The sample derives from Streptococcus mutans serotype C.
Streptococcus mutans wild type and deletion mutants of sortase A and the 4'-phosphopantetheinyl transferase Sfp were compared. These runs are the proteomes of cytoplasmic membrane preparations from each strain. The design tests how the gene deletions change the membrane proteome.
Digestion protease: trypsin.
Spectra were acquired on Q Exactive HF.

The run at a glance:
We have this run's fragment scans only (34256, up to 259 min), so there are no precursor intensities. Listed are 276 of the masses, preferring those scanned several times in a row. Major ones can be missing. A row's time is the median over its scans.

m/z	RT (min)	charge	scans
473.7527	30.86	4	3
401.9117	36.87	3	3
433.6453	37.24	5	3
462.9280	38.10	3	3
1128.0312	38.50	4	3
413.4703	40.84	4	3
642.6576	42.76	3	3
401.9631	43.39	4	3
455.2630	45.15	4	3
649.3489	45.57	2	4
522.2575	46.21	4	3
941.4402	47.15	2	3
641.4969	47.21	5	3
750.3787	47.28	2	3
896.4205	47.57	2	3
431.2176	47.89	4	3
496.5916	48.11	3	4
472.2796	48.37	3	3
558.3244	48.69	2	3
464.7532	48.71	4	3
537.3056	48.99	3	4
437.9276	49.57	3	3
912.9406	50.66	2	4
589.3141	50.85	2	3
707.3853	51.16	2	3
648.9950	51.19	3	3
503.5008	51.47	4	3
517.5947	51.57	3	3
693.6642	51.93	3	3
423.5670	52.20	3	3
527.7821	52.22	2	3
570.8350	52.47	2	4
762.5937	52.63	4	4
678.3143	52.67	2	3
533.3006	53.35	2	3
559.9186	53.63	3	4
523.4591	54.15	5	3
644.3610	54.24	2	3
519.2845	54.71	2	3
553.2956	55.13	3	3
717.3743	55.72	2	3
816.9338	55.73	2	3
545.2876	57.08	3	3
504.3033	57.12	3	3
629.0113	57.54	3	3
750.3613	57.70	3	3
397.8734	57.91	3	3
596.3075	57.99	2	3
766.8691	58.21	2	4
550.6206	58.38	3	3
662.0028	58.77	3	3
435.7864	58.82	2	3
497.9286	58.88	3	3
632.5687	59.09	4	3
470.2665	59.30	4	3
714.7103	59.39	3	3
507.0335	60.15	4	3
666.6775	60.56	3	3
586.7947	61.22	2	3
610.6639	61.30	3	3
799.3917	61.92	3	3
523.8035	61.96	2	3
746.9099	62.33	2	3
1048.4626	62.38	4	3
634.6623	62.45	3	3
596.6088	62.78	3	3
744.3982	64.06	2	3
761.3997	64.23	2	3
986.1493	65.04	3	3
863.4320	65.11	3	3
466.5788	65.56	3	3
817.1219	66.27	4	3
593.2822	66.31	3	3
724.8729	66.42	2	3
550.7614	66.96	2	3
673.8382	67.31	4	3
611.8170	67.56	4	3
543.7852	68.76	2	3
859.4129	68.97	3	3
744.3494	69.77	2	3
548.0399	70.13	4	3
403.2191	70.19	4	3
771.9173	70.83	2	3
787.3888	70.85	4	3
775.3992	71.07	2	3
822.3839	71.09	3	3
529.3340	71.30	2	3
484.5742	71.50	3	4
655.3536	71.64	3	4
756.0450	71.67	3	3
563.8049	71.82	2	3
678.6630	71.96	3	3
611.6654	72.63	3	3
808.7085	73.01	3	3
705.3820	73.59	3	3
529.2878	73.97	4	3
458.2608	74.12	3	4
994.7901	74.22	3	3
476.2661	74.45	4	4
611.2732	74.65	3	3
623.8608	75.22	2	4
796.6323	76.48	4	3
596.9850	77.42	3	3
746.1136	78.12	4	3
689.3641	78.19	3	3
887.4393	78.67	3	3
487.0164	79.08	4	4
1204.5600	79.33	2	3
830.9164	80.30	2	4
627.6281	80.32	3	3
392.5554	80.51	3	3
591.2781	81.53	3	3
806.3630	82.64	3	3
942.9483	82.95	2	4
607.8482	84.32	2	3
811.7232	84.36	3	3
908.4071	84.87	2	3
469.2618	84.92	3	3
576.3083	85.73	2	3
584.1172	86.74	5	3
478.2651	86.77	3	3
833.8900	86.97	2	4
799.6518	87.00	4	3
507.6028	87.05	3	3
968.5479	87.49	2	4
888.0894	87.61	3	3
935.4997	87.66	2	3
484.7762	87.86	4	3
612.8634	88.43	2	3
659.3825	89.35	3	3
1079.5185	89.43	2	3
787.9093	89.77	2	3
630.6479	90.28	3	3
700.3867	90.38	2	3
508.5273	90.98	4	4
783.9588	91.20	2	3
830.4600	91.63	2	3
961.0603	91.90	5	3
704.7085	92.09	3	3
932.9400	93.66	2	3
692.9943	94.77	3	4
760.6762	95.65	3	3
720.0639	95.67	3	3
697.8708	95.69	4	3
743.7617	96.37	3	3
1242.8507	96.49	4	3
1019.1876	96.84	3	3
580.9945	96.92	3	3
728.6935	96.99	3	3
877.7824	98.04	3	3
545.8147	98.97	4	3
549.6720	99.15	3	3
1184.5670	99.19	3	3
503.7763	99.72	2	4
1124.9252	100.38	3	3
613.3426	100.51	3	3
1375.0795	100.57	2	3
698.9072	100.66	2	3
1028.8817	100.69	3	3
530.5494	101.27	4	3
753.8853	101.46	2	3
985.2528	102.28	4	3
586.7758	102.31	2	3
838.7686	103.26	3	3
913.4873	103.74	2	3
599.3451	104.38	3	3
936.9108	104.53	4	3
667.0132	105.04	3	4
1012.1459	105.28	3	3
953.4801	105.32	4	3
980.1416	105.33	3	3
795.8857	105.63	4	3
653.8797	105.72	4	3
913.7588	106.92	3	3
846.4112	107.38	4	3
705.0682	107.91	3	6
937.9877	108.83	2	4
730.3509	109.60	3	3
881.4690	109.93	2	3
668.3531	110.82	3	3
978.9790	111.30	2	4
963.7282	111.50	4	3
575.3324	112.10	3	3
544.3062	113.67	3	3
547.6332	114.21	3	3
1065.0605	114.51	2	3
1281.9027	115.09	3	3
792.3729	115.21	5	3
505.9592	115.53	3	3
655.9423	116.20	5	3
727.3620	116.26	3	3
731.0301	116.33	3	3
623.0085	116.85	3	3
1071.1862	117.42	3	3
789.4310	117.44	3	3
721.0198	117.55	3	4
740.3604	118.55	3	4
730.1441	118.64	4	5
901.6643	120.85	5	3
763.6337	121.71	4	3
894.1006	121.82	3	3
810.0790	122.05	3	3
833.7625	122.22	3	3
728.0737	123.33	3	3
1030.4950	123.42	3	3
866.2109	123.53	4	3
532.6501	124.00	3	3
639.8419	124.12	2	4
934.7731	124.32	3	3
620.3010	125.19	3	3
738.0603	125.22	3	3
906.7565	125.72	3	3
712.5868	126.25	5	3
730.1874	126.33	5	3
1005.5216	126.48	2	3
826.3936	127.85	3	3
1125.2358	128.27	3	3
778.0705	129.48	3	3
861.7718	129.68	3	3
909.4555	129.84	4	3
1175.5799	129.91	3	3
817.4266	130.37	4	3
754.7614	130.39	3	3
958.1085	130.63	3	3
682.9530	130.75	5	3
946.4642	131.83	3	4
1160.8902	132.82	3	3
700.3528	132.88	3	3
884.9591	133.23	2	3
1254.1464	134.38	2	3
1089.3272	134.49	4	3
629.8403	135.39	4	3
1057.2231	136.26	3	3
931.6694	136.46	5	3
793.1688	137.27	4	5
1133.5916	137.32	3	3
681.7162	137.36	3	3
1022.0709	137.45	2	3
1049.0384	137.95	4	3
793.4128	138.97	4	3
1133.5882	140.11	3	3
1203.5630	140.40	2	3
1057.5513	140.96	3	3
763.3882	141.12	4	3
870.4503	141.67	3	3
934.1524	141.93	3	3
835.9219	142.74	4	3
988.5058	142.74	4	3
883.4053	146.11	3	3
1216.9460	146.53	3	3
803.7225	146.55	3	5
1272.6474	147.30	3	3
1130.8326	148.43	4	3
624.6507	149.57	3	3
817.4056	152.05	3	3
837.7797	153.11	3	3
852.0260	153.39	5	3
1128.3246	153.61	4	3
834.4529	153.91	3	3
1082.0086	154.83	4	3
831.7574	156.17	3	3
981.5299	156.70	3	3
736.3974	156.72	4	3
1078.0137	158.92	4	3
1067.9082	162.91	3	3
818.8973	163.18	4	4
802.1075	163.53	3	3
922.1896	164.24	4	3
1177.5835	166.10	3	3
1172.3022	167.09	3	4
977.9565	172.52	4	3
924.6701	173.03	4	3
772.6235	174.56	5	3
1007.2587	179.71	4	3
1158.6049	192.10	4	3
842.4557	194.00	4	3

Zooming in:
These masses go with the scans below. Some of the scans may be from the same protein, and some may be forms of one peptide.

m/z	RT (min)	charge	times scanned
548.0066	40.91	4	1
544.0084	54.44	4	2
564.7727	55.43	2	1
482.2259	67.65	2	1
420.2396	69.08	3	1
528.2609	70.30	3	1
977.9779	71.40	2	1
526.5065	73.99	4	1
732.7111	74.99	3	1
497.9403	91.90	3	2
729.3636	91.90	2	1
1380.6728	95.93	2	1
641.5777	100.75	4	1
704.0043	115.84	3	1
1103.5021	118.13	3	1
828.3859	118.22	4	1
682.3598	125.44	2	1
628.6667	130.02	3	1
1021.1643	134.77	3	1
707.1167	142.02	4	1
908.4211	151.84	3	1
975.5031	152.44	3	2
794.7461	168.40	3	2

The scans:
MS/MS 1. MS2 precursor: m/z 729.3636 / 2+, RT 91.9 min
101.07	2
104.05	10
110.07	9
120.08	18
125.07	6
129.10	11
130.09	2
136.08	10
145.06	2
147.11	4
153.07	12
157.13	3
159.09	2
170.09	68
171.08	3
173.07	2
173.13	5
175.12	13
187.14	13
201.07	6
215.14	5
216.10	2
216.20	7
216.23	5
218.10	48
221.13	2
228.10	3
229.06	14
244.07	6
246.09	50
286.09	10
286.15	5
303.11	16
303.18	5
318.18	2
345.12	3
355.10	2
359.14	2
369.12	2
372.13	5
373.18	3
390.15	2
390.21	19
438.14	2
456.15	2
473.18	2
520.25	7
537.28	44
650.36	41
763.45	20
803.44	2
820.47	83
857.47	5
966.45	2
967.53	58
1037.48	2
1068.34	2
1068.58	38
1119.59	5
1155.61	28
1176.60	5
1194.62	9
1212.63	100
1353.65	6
ID: NMGSTFGLIFSQR
Reliability: very strong
Close rivals: none
From: Adenylosuccinate lyase (purB, P72478)
Peaks accounted for:
Imm-Q 101.07
Imm-M 104.05
Imm-F 120.08
int(GS) 145.06
y1 175.12
int(SQ) 216.10
a2 218.10
b2-NH3 229.06
b2 246.09
b3-NH3 286.09
y2-NH3 286.15
b3 303.11
y2 303.18
int(FGL) 318.18
b4-H2O 372.13
y3-NH3 373.18
y3 390.21
b5-H2O 473.18
y4-NH3 520.25
y4 537.28
y5 650.36
y6 763.45
y7-NH3 803.44
y7 820.47
y8 967.53
y9 1068.58
y10 1155.61
y11-H2O 1194.62
y11 1212.63

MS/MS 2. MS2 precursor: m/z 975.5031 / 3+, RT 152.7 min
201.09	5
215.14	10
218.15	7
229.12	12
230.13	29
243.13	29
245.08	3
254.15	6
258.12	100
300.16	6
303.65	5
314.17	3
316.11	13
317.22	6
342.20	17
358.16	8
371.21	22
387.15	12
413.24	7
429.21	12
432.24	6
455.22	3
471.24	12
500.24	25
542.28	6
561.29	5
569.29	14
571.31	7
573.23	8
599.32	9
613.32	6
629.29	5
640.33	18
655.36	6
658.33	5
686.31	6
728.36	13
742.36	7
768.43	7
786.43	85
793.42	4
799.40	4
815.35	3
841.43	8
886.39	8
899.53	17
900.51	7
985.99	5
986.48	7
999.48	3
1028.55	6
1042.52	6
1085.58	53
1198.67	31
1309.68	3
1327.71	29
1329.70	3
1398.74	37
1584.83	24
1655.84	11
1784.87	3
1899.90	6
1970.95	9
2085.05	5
ID: AWLEVEILADEAWAELGEIPKEDVAK
Reliability: very strong
Close rivals: none
From: Adenylosuccinate lyase (purB, P72478)
Peaks accounted for:
int(EA) 201.09
int(LE-CO) 215.14
y2 218.15
int(EV) 229.12
a2 230.13
int(LE) 243.13
int(DE) 245.08
b2 258.12
int(AEL) 314.17
int(ADE) 316.11
y3 317.22
int(LEV) 342.20
int(EVE) 358.16
b3 371.21
int(ILAD) 413.24
y4 432.24
int(LEVE) 471.24
b4 500.24
y5 561.29
int(PKEDV) 569.29
b5 599.32
int(PKEDVA) 640.33
y12-H2O++ 655.36
b6 728.36
y7-H2O 768.43
y7 786.43
b7 841.43
y8 899.53
y18++ 985.99
y18++ isotope 986.48
y9 1028.55
y19++ 1042.52
y10 1085.58
y11 1198.67
y12-H2O 1309.68
y12 1327.71
y13 1398.74
y14 1584.83
y15 1655.84
y17 1899.90
y18 1970.95

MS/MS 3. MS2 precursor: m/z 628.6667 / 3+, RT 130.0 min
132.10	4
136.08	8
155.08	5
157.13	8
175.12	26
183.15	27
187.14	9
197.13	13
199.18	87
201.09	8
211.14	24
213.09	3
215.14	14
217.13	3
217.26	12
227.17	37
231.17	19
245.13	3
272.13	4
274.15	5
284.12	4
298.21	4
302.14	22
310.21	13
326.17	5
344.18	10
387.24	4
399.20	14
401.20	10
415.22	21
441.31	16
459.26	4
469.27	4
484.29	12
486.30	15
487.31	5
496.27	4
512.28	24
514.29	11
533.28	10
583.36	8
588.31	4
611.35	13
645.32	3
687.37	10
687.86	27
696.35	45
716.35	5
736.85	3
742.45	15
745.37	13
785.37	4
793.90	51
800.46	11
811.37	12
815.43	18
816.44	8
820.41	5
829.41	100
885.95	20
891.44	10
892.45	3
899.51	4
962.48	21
ID: IIAPDTTILIDYMLNR with a sodium ion in place of a proton (+21.982 Da); the site is not settled
Reliability: strong
Close rivals: none
From: Adenylosuccinate lyase (purB, P72478)
Peaks accounted for:
Imm-Y 136.08
y1 175.12
int(TI-CO) 187.14
int(TI-H2O) 197.13
a2 199.18
int(PD) 213.09
int(TI) 215.14
b2 227.17
y2-NH3 272.13
int(APD) 284.12
b3 298.21
int(TILI) 441.31
y4 533.28
y11++ 687.86
y5 696.35
y12-NH3++ 736.85
y12++ 745.37
y13++ 793.90
y14-H2O++ 820.41
y14++ 829.41
y15++ 885.95

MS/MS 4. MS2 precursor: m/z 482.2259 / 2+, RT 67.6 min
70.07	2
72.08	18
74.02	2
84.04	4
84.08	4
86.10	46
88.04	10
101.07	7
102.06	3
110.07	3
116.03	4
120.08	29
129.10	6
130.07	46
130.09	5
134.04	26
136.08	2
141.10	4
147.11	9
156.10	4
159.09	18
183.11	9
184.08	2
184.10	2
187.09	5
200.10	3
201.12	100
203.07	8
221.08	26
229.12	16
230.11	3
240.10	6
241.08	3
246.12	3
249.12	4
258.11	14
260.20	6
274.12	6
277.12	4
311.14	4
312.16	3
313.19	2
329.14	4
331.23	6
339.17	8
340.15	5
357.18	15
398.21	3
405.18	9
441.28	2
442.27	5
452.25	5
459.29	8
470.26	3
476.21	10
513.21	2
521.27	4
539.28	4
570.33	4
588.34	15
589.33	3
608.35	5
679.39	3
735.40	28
ID: QEVISWSD
Reliability: very strong
Close rivals: none
From: NAD(P)H-dependent oxidoreductase (IGS65_000725, A0AAX1K3V7)
Peaks accounted for:
Imm-V 72.08
Imm-E-H2O 84.04
Imm-L/I 86.10
Imm-D 88.04
a1 101.07
Imm-E 102.06
y1-H2O 116.03
y1 134.04
Imm-W 159.09
y2-H2O 203.07
y2 221.08
a2 230.11
b2-H2O 240.10
b2-NH3 241.08
b2 258.11
b3-H2O 339.17
b3-NH3 340.15
b3 357.18
b4-H2O 452.25
b4 470.26
b5-H2O 539.28
Likely interfering peptide: DLFEQALK, charge 2, m/z 482.26; its peaks: y1 147.11, b2 229.12, y2 260.20, y3 331.23, y4 459.29, y5 588.34, y6 735.40

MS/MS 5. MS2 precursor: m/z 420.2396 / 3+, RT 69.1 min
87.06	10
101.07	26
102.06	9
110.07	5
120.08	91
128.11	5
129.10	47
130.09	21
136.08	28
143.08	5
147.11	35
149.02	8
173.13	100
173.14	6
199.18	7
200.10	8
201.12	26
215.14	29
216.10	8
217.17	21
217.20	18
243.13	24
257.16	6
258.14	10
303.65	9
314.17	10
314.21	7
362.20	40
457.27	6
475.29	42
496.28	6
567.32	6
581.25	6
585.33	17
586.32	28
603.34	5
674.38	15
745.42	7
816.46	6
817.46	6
ID: SLLEAAAQLSQK
Reliability: very strong
Close rivals: none
From: DNA repair protein RecN (recN, Q8DVB0)
Peaks accounted for:
Imm-Q 101.07
Imm-E 102.06
y1-H2O 129.10
y1-NH3 130.09
int(AA) 143.08
y1 147.11
a2 173.13
int(AQ) 200.10
b2 201.12
int(LE-CO) 215.14
int(SQ) 216.10
int(LE) 243.13
y2-H2O 257.16
y2-NH3 258.14
int(LEA) 314.17
b3 314.21
y3 362.20
y4-H2O 457.27
y4 475.29
b5-H2O 496.28
y5-NH3 586.32
y7 745.42
y8 816.46
y8 isotope 817.46

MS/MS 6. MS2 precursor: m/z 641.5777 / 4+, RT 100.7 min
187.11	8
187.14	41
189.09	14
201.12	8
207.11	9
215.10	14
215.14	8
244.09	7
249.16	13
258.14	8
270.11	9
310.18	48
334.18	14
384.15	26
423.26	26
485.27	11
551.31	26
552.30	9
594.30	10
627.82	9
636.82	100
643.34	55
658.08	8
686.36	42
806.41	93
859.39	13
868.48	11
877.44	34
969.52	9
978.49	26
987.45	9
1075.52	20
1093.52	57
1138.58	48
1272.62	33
ID: KWVHFGLTSTDVVDTAYGYLYK
Reliability: very strong
Close rivals: none
From: Adenylosuccinate lyase (purB, P72478)
Peaks accounted for:
int(DV-CO) 187.11
int(LT-CO) 187.14
int(TS) 189.09
int(DV) 215.10
int(LT) 215.14
y2 310.18
int(GYL) 334.18
int(YGY) 384.15
y3 423.26
b8++ 485.27
b4 551.31
b11-H2O++ 627.82
b11++ 636.82
y5 643.34
b12++ 686.36
y6 806.41
b7 868.48
y7 877.44
b8 969.52
y8 978.49
y19++ 1075.52
y9 1093.52
b11 1272.62

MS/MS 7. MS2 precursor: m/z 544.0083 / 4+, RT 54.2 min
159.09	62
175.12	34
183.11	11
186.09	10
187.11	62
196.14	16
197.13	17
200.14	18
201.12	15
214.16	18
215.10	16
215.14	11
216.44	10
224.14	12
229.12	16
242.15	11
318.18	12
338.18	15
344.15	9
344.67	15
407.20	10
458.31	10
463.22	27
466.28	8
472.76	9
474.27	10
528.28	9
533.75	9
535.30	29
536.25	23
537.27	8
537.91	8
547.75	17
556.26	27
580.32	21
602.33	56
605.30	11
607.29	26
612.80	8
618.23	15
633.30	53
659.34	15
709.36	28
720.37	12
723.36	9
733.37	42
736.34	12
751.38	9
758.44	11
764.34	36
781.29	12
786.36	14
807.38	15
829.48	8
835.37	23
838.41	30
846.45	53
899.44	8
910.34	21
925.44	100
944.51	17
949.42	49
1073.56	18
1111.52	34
ID: YSRPEMANIWSEENKYR
Reliability: very strong
Close rivals: none
From: Adenylosuccinate lyase (purB, P72478)
Peaks accounted for:
Imm-W 159.09
y1 175.12
int(AN) 186.09
y2 338.18
b3 407.20
y7++ 463.22
y3 466.28
y8-NH3++ 547.75
y8++ 556.26
y4 580.32
a5 605.30
y9++ 612.80
b5 633.30
y5 709.36
a6 736.34
b6 764.34
a7 807.38
b7 835.37
y6 838.41
y7 925.44
b8 949.42
y8 1111.52

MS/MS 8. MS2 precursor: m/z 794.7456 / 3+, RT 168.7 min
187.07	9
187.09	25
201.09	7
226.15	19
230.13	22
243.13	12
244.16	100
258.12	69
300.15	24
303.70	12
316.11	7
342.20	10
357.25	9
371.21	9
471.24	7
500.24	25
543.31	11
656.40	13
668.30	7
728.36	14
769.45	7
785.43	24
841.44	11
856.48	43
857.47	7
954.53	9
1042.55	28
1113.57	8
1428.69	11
Relative to scan 2, the neutral mass is about 542.27 Da lighter. Recurring here: scan 2's b2, b3, b4, b6 and b7. Moved by the same mass: scan 2's y7 to 244.16 (y2 here), y8 to 357.25 (y3 here), y10 to 543.31 (y5 here), y11 to 656.40 (y6 here), y12 to 785.43 (y7 here).
ID: AWLEVEILADEAWAELGEIPK
Reliability: very strong
Close rivals: none
From: Adenylosuccinate lyase (purB, P72478)
Peaks accounted for:
int(AD) 187.07
int(EA) 201.09
y2-H2O 226.15
a2 230.13
int(LE) 243.13
y2 244.16
b2 258.12
int(LAD) 300.15
int(ADE) 316.11
int(LEV) 342.20
y3 357.25
b3 371.21
int(LEVE) 471.24
b4 500.24
y5 543.31
y6 656.40
b6 728.36
y7 785.43
b7 841.44
y8 856.48
b8 954.53
y9 1042.55
y10 1113.57
y13 1428.69

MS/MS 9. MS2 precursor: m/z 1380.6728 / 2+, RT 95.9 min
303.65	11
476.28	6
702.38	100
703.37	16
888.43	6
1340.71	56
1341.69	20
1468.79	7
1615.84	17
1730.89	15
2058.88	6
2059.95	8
ID: TAQSWDNQVDFKPLLEADPEITSR
Reliability: strong
Close rivals: none
From: Adenylosuccinate lyase (purB, P72478)
Peaks accounted for:
y4 476.28
y6 702.38
y8 888.43
y12 1340.71
y13 1468.79
y14 1615.84
y15 1730.89

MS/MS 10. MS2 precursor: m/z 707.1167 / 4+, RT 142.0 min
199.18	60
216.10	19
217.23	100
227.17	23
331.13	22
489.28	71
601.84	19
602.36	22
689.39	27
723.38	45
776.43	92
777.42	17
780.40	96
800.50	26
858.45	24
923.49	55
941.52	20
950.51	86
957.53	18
ID: LIVDTLTNAYVLLDNEDFSSLTNVR
Reliability: strong
Close rivals: none
From: DNA repair protein RecN (recN, Q8DVB0)
Peaks accounted for:
a2 199.18
int(TN) 216.10
b2 227.17
y4 489.28
y5 602.36
y6 689.39
y7 776.43
y8 923.49
b9 941.52

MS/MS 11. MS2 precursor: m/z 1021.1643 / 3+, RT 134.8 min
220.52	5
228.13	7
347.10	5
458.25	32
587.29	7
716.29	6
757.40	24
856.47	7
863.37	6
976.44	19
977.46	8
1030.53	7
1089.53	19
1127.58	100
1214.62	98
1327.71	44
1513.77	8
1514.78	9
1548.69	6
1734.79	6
ID: IPKEDMDFILDC(cam)AWLSPSSVGLEPWR
Reliability: strong
Close rivals: none
From: NAD(P)H-dependent oxidoreductase (IGS65_000725, A0AAX1K3V7)
Peaks accounted for:
int(DC(cam)A) 347.10
y3 458.25
y4 587.29
int(PKEDMD) 716.29
y6 757.40
y7 856.47
b8 976.44
y9 1030.53
b9 1089.53
y10 1127.58
y11 1214.62
y12 1327.71
y13 1513.77
y13 isotope 1514.78
b13 1548.69
b14 1734.79

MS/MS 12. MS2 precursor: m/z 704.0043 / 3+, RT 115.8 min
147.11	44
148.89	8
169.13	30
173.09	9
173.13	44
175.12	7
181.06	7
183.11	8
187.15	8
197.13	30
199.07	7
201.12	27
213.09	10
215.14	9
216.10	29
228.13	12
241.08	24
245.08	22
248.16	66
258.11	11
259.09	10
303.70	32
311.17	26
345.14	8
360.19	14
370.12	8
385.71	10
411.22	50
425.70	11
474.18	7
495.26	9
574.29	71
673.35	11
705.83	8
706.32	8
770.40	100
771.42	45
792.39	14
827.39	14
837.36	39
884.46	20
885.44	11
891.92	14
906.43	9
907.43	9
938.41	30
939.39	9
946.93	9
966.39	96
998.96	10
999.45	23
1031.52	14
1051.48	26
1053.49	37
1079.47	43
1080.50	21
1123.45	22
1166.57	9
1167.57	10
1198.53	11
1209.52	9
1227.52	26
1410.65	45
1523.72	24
ID: LSQEEIDEIFNPVYYTK with a sodium ion in place of a proton (+21.982 Da); the site is not settled
Reliability: strong
Close rivals: none
From: Adenylosuccinate lyase (purB, P72478)
Peaks accounted for:
y1 147.11
int(PV-CO) 169.13
a2 173.13
b2-H2O 183.11
int(PV) 197.13
b2 201.12
int(SQ) 216.10
int(EE-H2O) 241.08
y2 248.16
int(QE) 258.11
int(EE) 259.09
b3-H2O 311.17
int(SQE) 345.14
int(PVY) 360.19
y6++ 385.71
y3 411.22
int(SQEE) 474.18
y4 574.29
y5 673.35
y11++ 705.83
y6 770.40
b7 837.36
y7 884.46
a8 938.41
y15-NH3++ 946.93
b8 966.39
y16++ 998.96
y8 1031.52
a9 1051.48
b9 1079.47
b10-NH3 1209.52
y11 1410.65
y12 1523.72

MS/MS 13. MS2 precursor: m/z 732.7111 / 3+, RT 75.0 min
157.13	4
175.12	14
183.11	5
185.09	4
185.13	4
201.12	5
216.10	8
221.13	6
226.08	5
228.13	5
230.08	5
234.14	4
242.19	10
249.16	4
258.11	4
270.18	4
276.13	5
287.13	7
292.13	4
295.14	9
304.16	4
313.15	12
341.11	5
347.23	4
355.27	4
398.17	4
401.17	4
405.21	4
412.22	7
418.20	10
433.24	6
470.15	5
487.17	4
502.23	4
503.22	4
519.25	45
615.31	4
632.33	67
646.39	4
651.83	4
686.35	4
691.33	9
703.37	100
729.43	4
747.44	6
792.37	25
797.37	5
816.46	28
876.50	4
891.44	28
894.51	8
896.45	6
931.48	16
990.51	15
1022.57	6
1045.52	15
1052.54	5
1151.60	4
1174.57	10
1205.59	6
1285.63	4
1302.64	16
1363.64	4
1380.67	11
ID: LKLYQTFQENDLALTNER
Reliability: very strong
Close rivals: none
From: NAD(P)H-dependent oxidoreductase (IGS65_000725, A0AAX1K3V7)
Peaks accounted for:
int(LA-CO) 157.13
y1 175.12
int(LA) 185.13
int(TN) 216.10
int(ND) 230.08
b2 242.19
int(QE) 258.11
int(FQ) 276.13
y2-NH3 287.13
int(YQ) 292.13
y2 304.16
b3 355.27
y3-NH3 401.17
int(LYQ) 405.21
y3 418.20
y4-NH3 502.23
y4 519.25
y5-NH3 615.31
y5 632.33
b5 646.39
y6-NH3 686.35
y6 703.37
b6-H2O 729.43
b6 747.44
y7 816.46
b7-H2O 876.50
b7 894.51
y8 931.48
b8 1022.57
y9 1045.52
b9 1151.60
y10 1174.57
b11-NH3 1363.64
b11 1380.67

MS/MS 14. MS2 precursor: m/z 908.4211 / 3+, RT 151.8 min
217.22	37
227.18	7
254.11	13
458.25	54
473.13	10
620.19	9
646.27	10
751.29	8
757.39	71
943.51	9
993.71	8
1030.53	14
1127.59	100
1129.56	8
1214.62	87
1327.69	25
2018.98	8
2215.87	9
Against scan 11, this peptide measures about 338.23 Da lighter. Shared peaks include scan 11's y3, y6, y9, y10, y11 and y12. Shifted by that mass: that scan's b9 to 751.29 (b6 here).
ID: EDMDFILDC(cam)AWLSPSSVGLEPWR
Reliability: strong
Close rivals: none
From: NAD(P)H-dependent oxidoreductase (IGS65_000725, A0AAX1K3V7)
Peaks accounted for:
int(IL) 227.18
y3 458.25
b4-H2O 473.13
b5-H2O 620.19
b6 751.29
y6 757.39
y8 943.51
y9 1030.53
y10 1127.59
y11 1214.62
y12 1327.69

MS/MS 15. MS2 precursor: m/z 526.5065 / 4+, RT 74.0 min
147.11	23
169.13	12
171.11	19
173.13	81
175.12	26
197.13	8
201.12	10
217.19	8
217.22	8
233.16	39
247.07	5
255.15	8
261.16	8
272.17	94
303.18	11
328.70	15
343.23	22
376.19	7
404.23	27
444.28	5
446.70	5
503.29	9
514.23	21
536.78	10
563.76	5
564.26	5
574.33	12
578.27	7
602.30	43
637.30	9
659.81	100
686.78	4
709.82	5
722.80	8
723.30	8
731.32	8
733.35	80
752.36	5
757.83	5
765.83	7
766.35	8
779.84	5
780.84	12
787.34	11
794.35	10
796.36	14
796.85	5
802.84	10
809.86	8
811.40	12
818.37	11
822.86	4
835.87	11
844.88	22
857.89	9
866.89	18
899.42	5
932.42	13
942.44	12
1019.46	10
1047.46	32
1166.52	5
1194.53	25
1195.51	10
ID: not identified

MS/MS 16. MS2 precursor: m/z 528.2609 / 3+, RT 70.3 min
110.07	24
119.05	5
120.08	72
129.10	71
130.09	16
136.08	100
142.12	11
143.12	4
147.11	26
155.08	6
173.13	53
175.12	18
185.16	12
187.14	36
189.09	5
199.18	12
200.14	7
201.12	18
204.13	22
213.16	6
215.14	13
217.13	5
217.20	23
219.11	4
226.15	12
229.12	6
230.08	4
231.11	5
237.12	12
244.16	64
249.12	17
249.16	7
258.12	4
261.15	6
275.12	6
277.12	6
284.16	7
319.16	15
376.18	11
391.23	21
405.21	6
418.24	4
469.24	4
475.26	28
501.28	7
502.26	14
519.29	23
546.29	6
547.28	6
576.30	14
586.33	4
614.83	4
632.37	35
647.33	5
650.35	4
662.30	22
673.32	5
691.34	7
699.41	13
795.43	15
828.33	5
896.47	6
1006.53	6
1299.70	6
ID: TSIVFDEVDTGVSGR via the M+1 peak
Reliability: strong
Close rivals: none
From: DNA repair protein RecN (recN, Q8DVB0)
Peaks accounted for:
Imm-F 120.08
y1 175.12
b2 189.09
b3-H2O 284.16
y3 319.16
y4 418.24
y5 475.26
y6 576.30
y7-H2O 673.32
y7 691.34

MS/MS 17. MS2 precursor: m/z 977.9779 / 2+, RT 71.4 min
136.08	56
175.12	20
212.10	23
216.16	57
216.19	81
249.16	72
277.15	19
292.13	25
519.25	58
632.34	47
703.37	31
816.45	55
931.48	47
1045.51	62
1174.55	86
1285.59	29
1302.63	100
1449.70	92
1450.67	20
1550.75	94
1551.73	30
Relative to scan 13, the neutral mass is about 241.17 Da lighter. The peaks in common include scan 13's y1, y4, y5, y6, y7, y8, y9 and y10.
ID: LYQTFQENDLALTNER
Reliability: very strong
Close rivals: none
From: NAD(P)H-dependent oxidoreductase (IGS65_000725, A0AAX1K3V7)
Peaks accounted for:
Imm-Y 136.08
y1 175.12
a2 249.16
b2 277.15
int(YQ) 292.13
y4 519.25
y5 632.34
y6 703.37
y7 816.45
y8 931.48
y9 1045.51
y10 1174.55
y11-NH3 1285.59
y11 1302.63
y12 1449.70
y13 1550.75

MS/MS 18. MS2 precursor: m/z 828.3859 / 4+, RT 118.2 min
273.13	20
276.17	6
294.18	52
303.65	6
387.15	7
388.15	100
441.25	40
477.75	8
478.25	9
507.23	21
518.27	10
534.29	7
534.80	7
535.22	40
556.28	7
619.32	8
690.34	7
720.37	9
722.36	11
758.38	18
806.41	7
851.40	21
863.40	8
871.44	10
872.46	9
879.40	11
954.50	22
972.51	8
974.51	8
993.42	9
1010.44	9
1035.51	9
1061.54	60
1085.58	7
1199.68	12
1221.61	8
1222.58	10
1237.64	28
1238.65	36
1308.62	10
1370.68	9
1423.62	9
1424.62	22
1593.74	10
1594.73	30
ID: QTYIAMGNMMTAASMIGIDSC(cam)PIEGFHYAK via the M+2 peak
Reliability: strong
Close rivals: none
From: NAD(P)H-dependent oxidoreductase (IGS65_000725, A0AAX1K3V7)
Peaks accounted for:
y4 518.27
b6-H2O 690.34
y6 722.36
y7 851.40
b8 879.40
b9-NH3 993.42
b9 1010.44
y9 1061.54
y11 1308.62
y12 1423.62
y12 isotope 1424.62
y14 1593.74
y14 isotope 1594.73

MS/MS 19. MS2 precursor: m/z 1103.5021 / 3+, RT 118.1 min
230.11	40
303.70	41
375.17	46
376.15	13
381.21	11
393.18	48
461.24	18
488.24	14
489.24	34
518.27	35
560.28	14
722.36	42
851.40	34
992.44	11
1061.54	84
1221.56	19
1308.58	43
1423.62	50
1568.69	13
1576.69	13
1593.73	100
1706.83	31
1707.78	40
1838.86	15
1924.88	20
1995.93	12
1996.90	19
ID: QTYIAMGNMMTAASMIGIDSC(cam)PIEGFHYAK
Reliability: strong
Close rivals: none
From: NAD(P)H-dependent oxidoreductase (IGS65_000725, A0AAX1K3V7)
Peaks accounted for:
b2 230.11
b3-H2O 375.17
b3-NH3 376.15
y3 381.21
b3 393.18
b4-H2O 488.24
b4-NH3 489.24
y4 518.27
b5-NH3 560.28
y6 722.36
y7 851.40
b9-H2O 992.44
y9 1061.54
y10 1221.56
y11 1308.58
y12 1423.62
y14-NH3 1576.69
y14 1593.73
y15 1706.83
y17 1924.88
y18 1995.93

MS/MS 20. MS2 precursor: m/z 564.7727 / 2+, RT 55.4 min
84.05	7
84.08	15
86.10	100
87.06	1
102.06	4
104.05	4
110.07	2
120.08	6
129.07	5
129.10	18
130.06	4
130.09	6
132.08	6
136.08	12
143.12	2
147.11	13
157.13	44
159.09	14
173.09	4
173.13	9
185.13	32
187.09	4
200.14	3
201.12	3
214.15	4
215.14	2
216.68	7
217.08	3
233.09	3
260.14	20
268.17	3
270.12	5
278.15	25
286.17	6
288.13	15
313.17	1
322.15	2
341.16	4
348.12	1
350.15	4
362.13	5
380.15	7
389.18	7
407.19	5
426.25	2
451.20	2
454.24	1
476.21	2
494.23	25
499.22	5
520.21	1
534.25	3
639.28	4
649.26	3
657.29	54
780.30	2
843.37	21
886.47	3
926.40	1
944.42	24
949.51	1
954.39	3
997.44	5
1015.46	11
ID: LATWYSEMK
Reliability: very strong
Close rivals: none
From: Adenylosuccinate lyase (purB, P72478)
Peaks accounted for:
Imm-E-H2O 84.05
Imm-K-NH3 84.08
Imm-L/I 86.10
Imm-E 102.06
Imm-M 104.05
y1-H2O 129.10
y1-NH3 130.09
Imm-Y 136.08
y1 147.11
a2 157.13
Imm-W 159.09
int(AT) 173.09
b2 185.13
int(SE) 217.08
int(TW-CO) 260.14
b3-H2O 268.17
int(TW-H2O) 270.12
y2 278.15
b3 286.17
int(TW) 288.13
int(SEM) 348.12
int(YSE-H2O) 362.13
int(YSE) 380.15
y3-H2O 389.18
y3 407.19
int(TWY) 451.20
b4-H2O 454.24
y4-H2O 476.21
y4 494.23
y5-H2O 639.28
y5 657.29
y6 843.37
y7-H2O 926.40
y7 944.42
y8-H2O 997.44
y8 1015.46

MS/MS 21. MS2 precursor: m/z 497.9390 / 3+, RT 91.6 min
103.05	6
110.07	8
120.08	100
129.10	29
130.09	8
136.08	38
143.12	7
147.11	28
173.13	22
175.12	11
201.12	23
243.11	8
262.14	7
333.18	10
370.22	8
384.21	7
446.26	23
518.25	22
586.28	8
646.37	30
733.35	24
ID: KDLDNFLSIIADK
Reliability: very strong
Close rivals: none
From: Adenylosuccinate lyase (purB, P72478)
Peaks accounted for:
Imm-F 120.08
y1-H2O 129.10
y1-NH3 130.09
y1 147.11
int(LS-CO) 173.13
int(LS) 201.12
y2 262.14
y3 333.18
y4 446.26
b5 586.28
y6 646.37
b6 733.35

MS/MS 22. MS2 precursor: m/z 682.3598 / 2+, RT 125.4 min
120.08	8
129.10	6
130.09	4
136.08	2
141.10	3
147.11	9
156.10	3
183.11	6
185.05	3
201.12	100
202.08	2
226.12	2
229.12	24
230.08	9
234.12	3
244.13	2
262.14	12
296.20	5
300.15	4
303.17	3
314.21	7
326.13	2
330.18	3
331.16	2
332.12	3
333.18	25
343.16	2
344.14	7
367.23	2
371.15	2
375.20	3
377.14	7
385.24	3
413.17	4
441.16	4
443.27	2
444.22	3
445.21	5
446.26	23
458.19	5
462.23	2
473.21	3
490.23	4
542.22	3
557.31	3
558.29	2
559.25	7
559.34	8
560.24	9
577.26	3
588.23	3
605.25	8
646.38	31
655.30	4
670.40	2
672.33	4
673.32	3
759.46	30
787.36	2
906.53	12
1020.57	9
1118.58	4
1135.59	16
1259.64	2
Compared with scan 21, this peptide measures about 128.09 Da lighter. Recurring here: scan 21's y1, y2, y3, y4 and y6. Moved by the same mass: that scan's b5 to 458.19 (b4 here), b6 to 605.25 (b5 here).
ID: DLDNFLSIIADK
Reliability: very strong
Close rivals: none
From: Adenylosuccinate lyase (purB, P72478)
Peaks accounted for:
Imm-F 120.08
y1-H2O 129.10
y1-NH3 130.09
y1 147.11
a2 201.12
int(DN-CO) 202.08
b2 229.12
int(DN) 230.08
y2-H2O 244.13
y2 262.14
int(LSI-H2O) 296.20
int(IAD) 300.15
int(LSI) 314.21
b3-H2O 326.13
y3 333.18
int(LDN) 343.16
b3 344.14
int(NFL) 375.20
int(DNF) 377.14
int(SIIA) 385.24
b4-NH3 441.16
y4 446.26
b4 458.19
int(NFLS) 462.23
int(LDNF) 490.23
y5 559.34
a5 577.26
b5-NH3 588.23
b5 605.25
y6 646.38
y7 759.46
b7-H2O 787.36
y8 906.53
y9 1020.57
y10-NH3 1118.58
y10 1135.59

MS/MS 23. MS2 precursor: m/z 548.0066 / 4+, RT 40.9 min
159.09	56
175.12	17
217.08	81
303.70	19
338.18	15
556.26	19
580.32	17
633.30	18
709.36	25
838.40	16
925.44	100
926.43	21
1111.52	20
Relative to scan 7, this peptide measures about 15.99 Da heavier. Recurring here: that scan's y1, y2, y4, y5, y6, y7, y8 and y8++.
ID: YSRPEM(ox)ANIWSEENKYR
Reliability: very strong
Close rivals: none
From: Adenylosuccinate lyase (purB, P72478)
Peaks accounted for:
Imm-W 159.09
y1 175.12
int(SE) 217.08
y2 338.18
y8++ 556.26
y4 580.32
b5 633.30
y5 709.36
y6 838.40
y7 925.44
b15++ 926.43
y8 1111.52

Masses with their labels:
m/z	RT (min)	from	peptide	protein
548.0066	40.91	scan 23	YSRPEM(ox)ANIWSEENKYR	purB
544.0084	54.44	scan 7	YSRPEMANIWSEENKYR	purB
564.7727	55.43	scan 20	LATWYSEMK	purB
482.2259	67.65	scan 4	QEVISWSD	NAD(P)H-dependent oxidoreductase (A0AAX1K3V7)
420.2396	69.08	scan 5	SLLEAAAQLSQK	recN
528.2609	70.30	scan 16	TSIVFDEVDTGVSGR via the M+1 peak	recN
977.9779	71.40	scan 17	LYQTFQENDLALTNER	NAD(P)H-dependent oxidoreductase (A0AAX1K3V7)
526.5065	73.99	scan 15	unlabelled	-
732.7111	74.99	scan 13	LKLYQTFQENDLALTNER	NAD(P)H-dependent oxidoreductase (A0AAX1K3V7)
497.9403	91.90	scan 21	KDLDNFLSIIADK	purB
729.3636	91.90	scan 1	NMGSTFGLIFSQR	purB
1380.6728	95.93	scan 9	TAQSWDNQVDFKPLLEADPEITSR	purB
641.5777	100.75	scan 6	KWVHFGLTSTDVVDTAYGYLYK	purB
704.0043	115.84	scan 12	LSQEEIDEIFNPVYYTK plus a sodium ion in place of a proton (+21.982 Da), site not determined	purB
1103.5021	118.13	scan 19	QTYIAMGNMMTAASMIGIDSC(cam)PIEGFHYAK	NAD(P)H-dependent oxidoreductase (A0AAX1K3V7)
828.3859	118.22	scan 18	QTYIAMGNMMTAASMIGIDSC(cam)PIEGFHYAK via the M+2 peak	NAD(P)H-dependent oxidoreductase (A0AAX1K3V7)
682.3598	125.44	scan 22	DLDNFLSIIADK	purB
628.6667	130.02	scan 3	IIAPDTTILIDYMLNR with a sodium ion in place of a proton (+21.982 Da) (unlocalised)	purB
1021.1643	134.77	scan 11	IPKEDMDFILDC(cam)AWLSPSSVGLEPWR	NAD(P)H-dependent oxidoreductase (A0AAX1K3V7)
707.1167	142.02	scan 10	LIVDTLTNAYVLLDNEDFSSLTNVR	recN
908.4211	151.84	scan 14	EDMDFILDC(cam)AWLSPSSVGLEPWR	NAD(P)H-dependent oxidoreductase (A0AAX1K3V7)
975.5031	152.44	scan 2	AWLEVEILADEAWAELGEIPKEDVAK	purB
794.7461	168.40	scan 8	AWLEVEILADEAWAELGEIPK	purB

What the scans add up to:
- Scans 1, 2, 3, 6, 7, 8, 9, 12, 20, 21, 22 and 23: 11 peptides of Adenylosuccinate lyase (purB, P72478). These scans cover residues 5-47, 86-107, 115-127, 154-162, 311-326, 344-356 and 379-419 of its 432 residues.
- Scans 4, 11, 13, 14, 17, 18 and 19: 6 peptides of NAD(P)H-dependent oxidoreductase (IGS65_000725, A0AAX1K3V7). These scans cover residues 28-53, 118-135, 144-173 and 214-221 of its 221 residues.
- Scans 5, 10 and 16: 3 peptides of DNA repair protein RecN (recN, Q8DVB0). These scans cover residues 224-248, 357-368 and 453-467 of its 552 residues.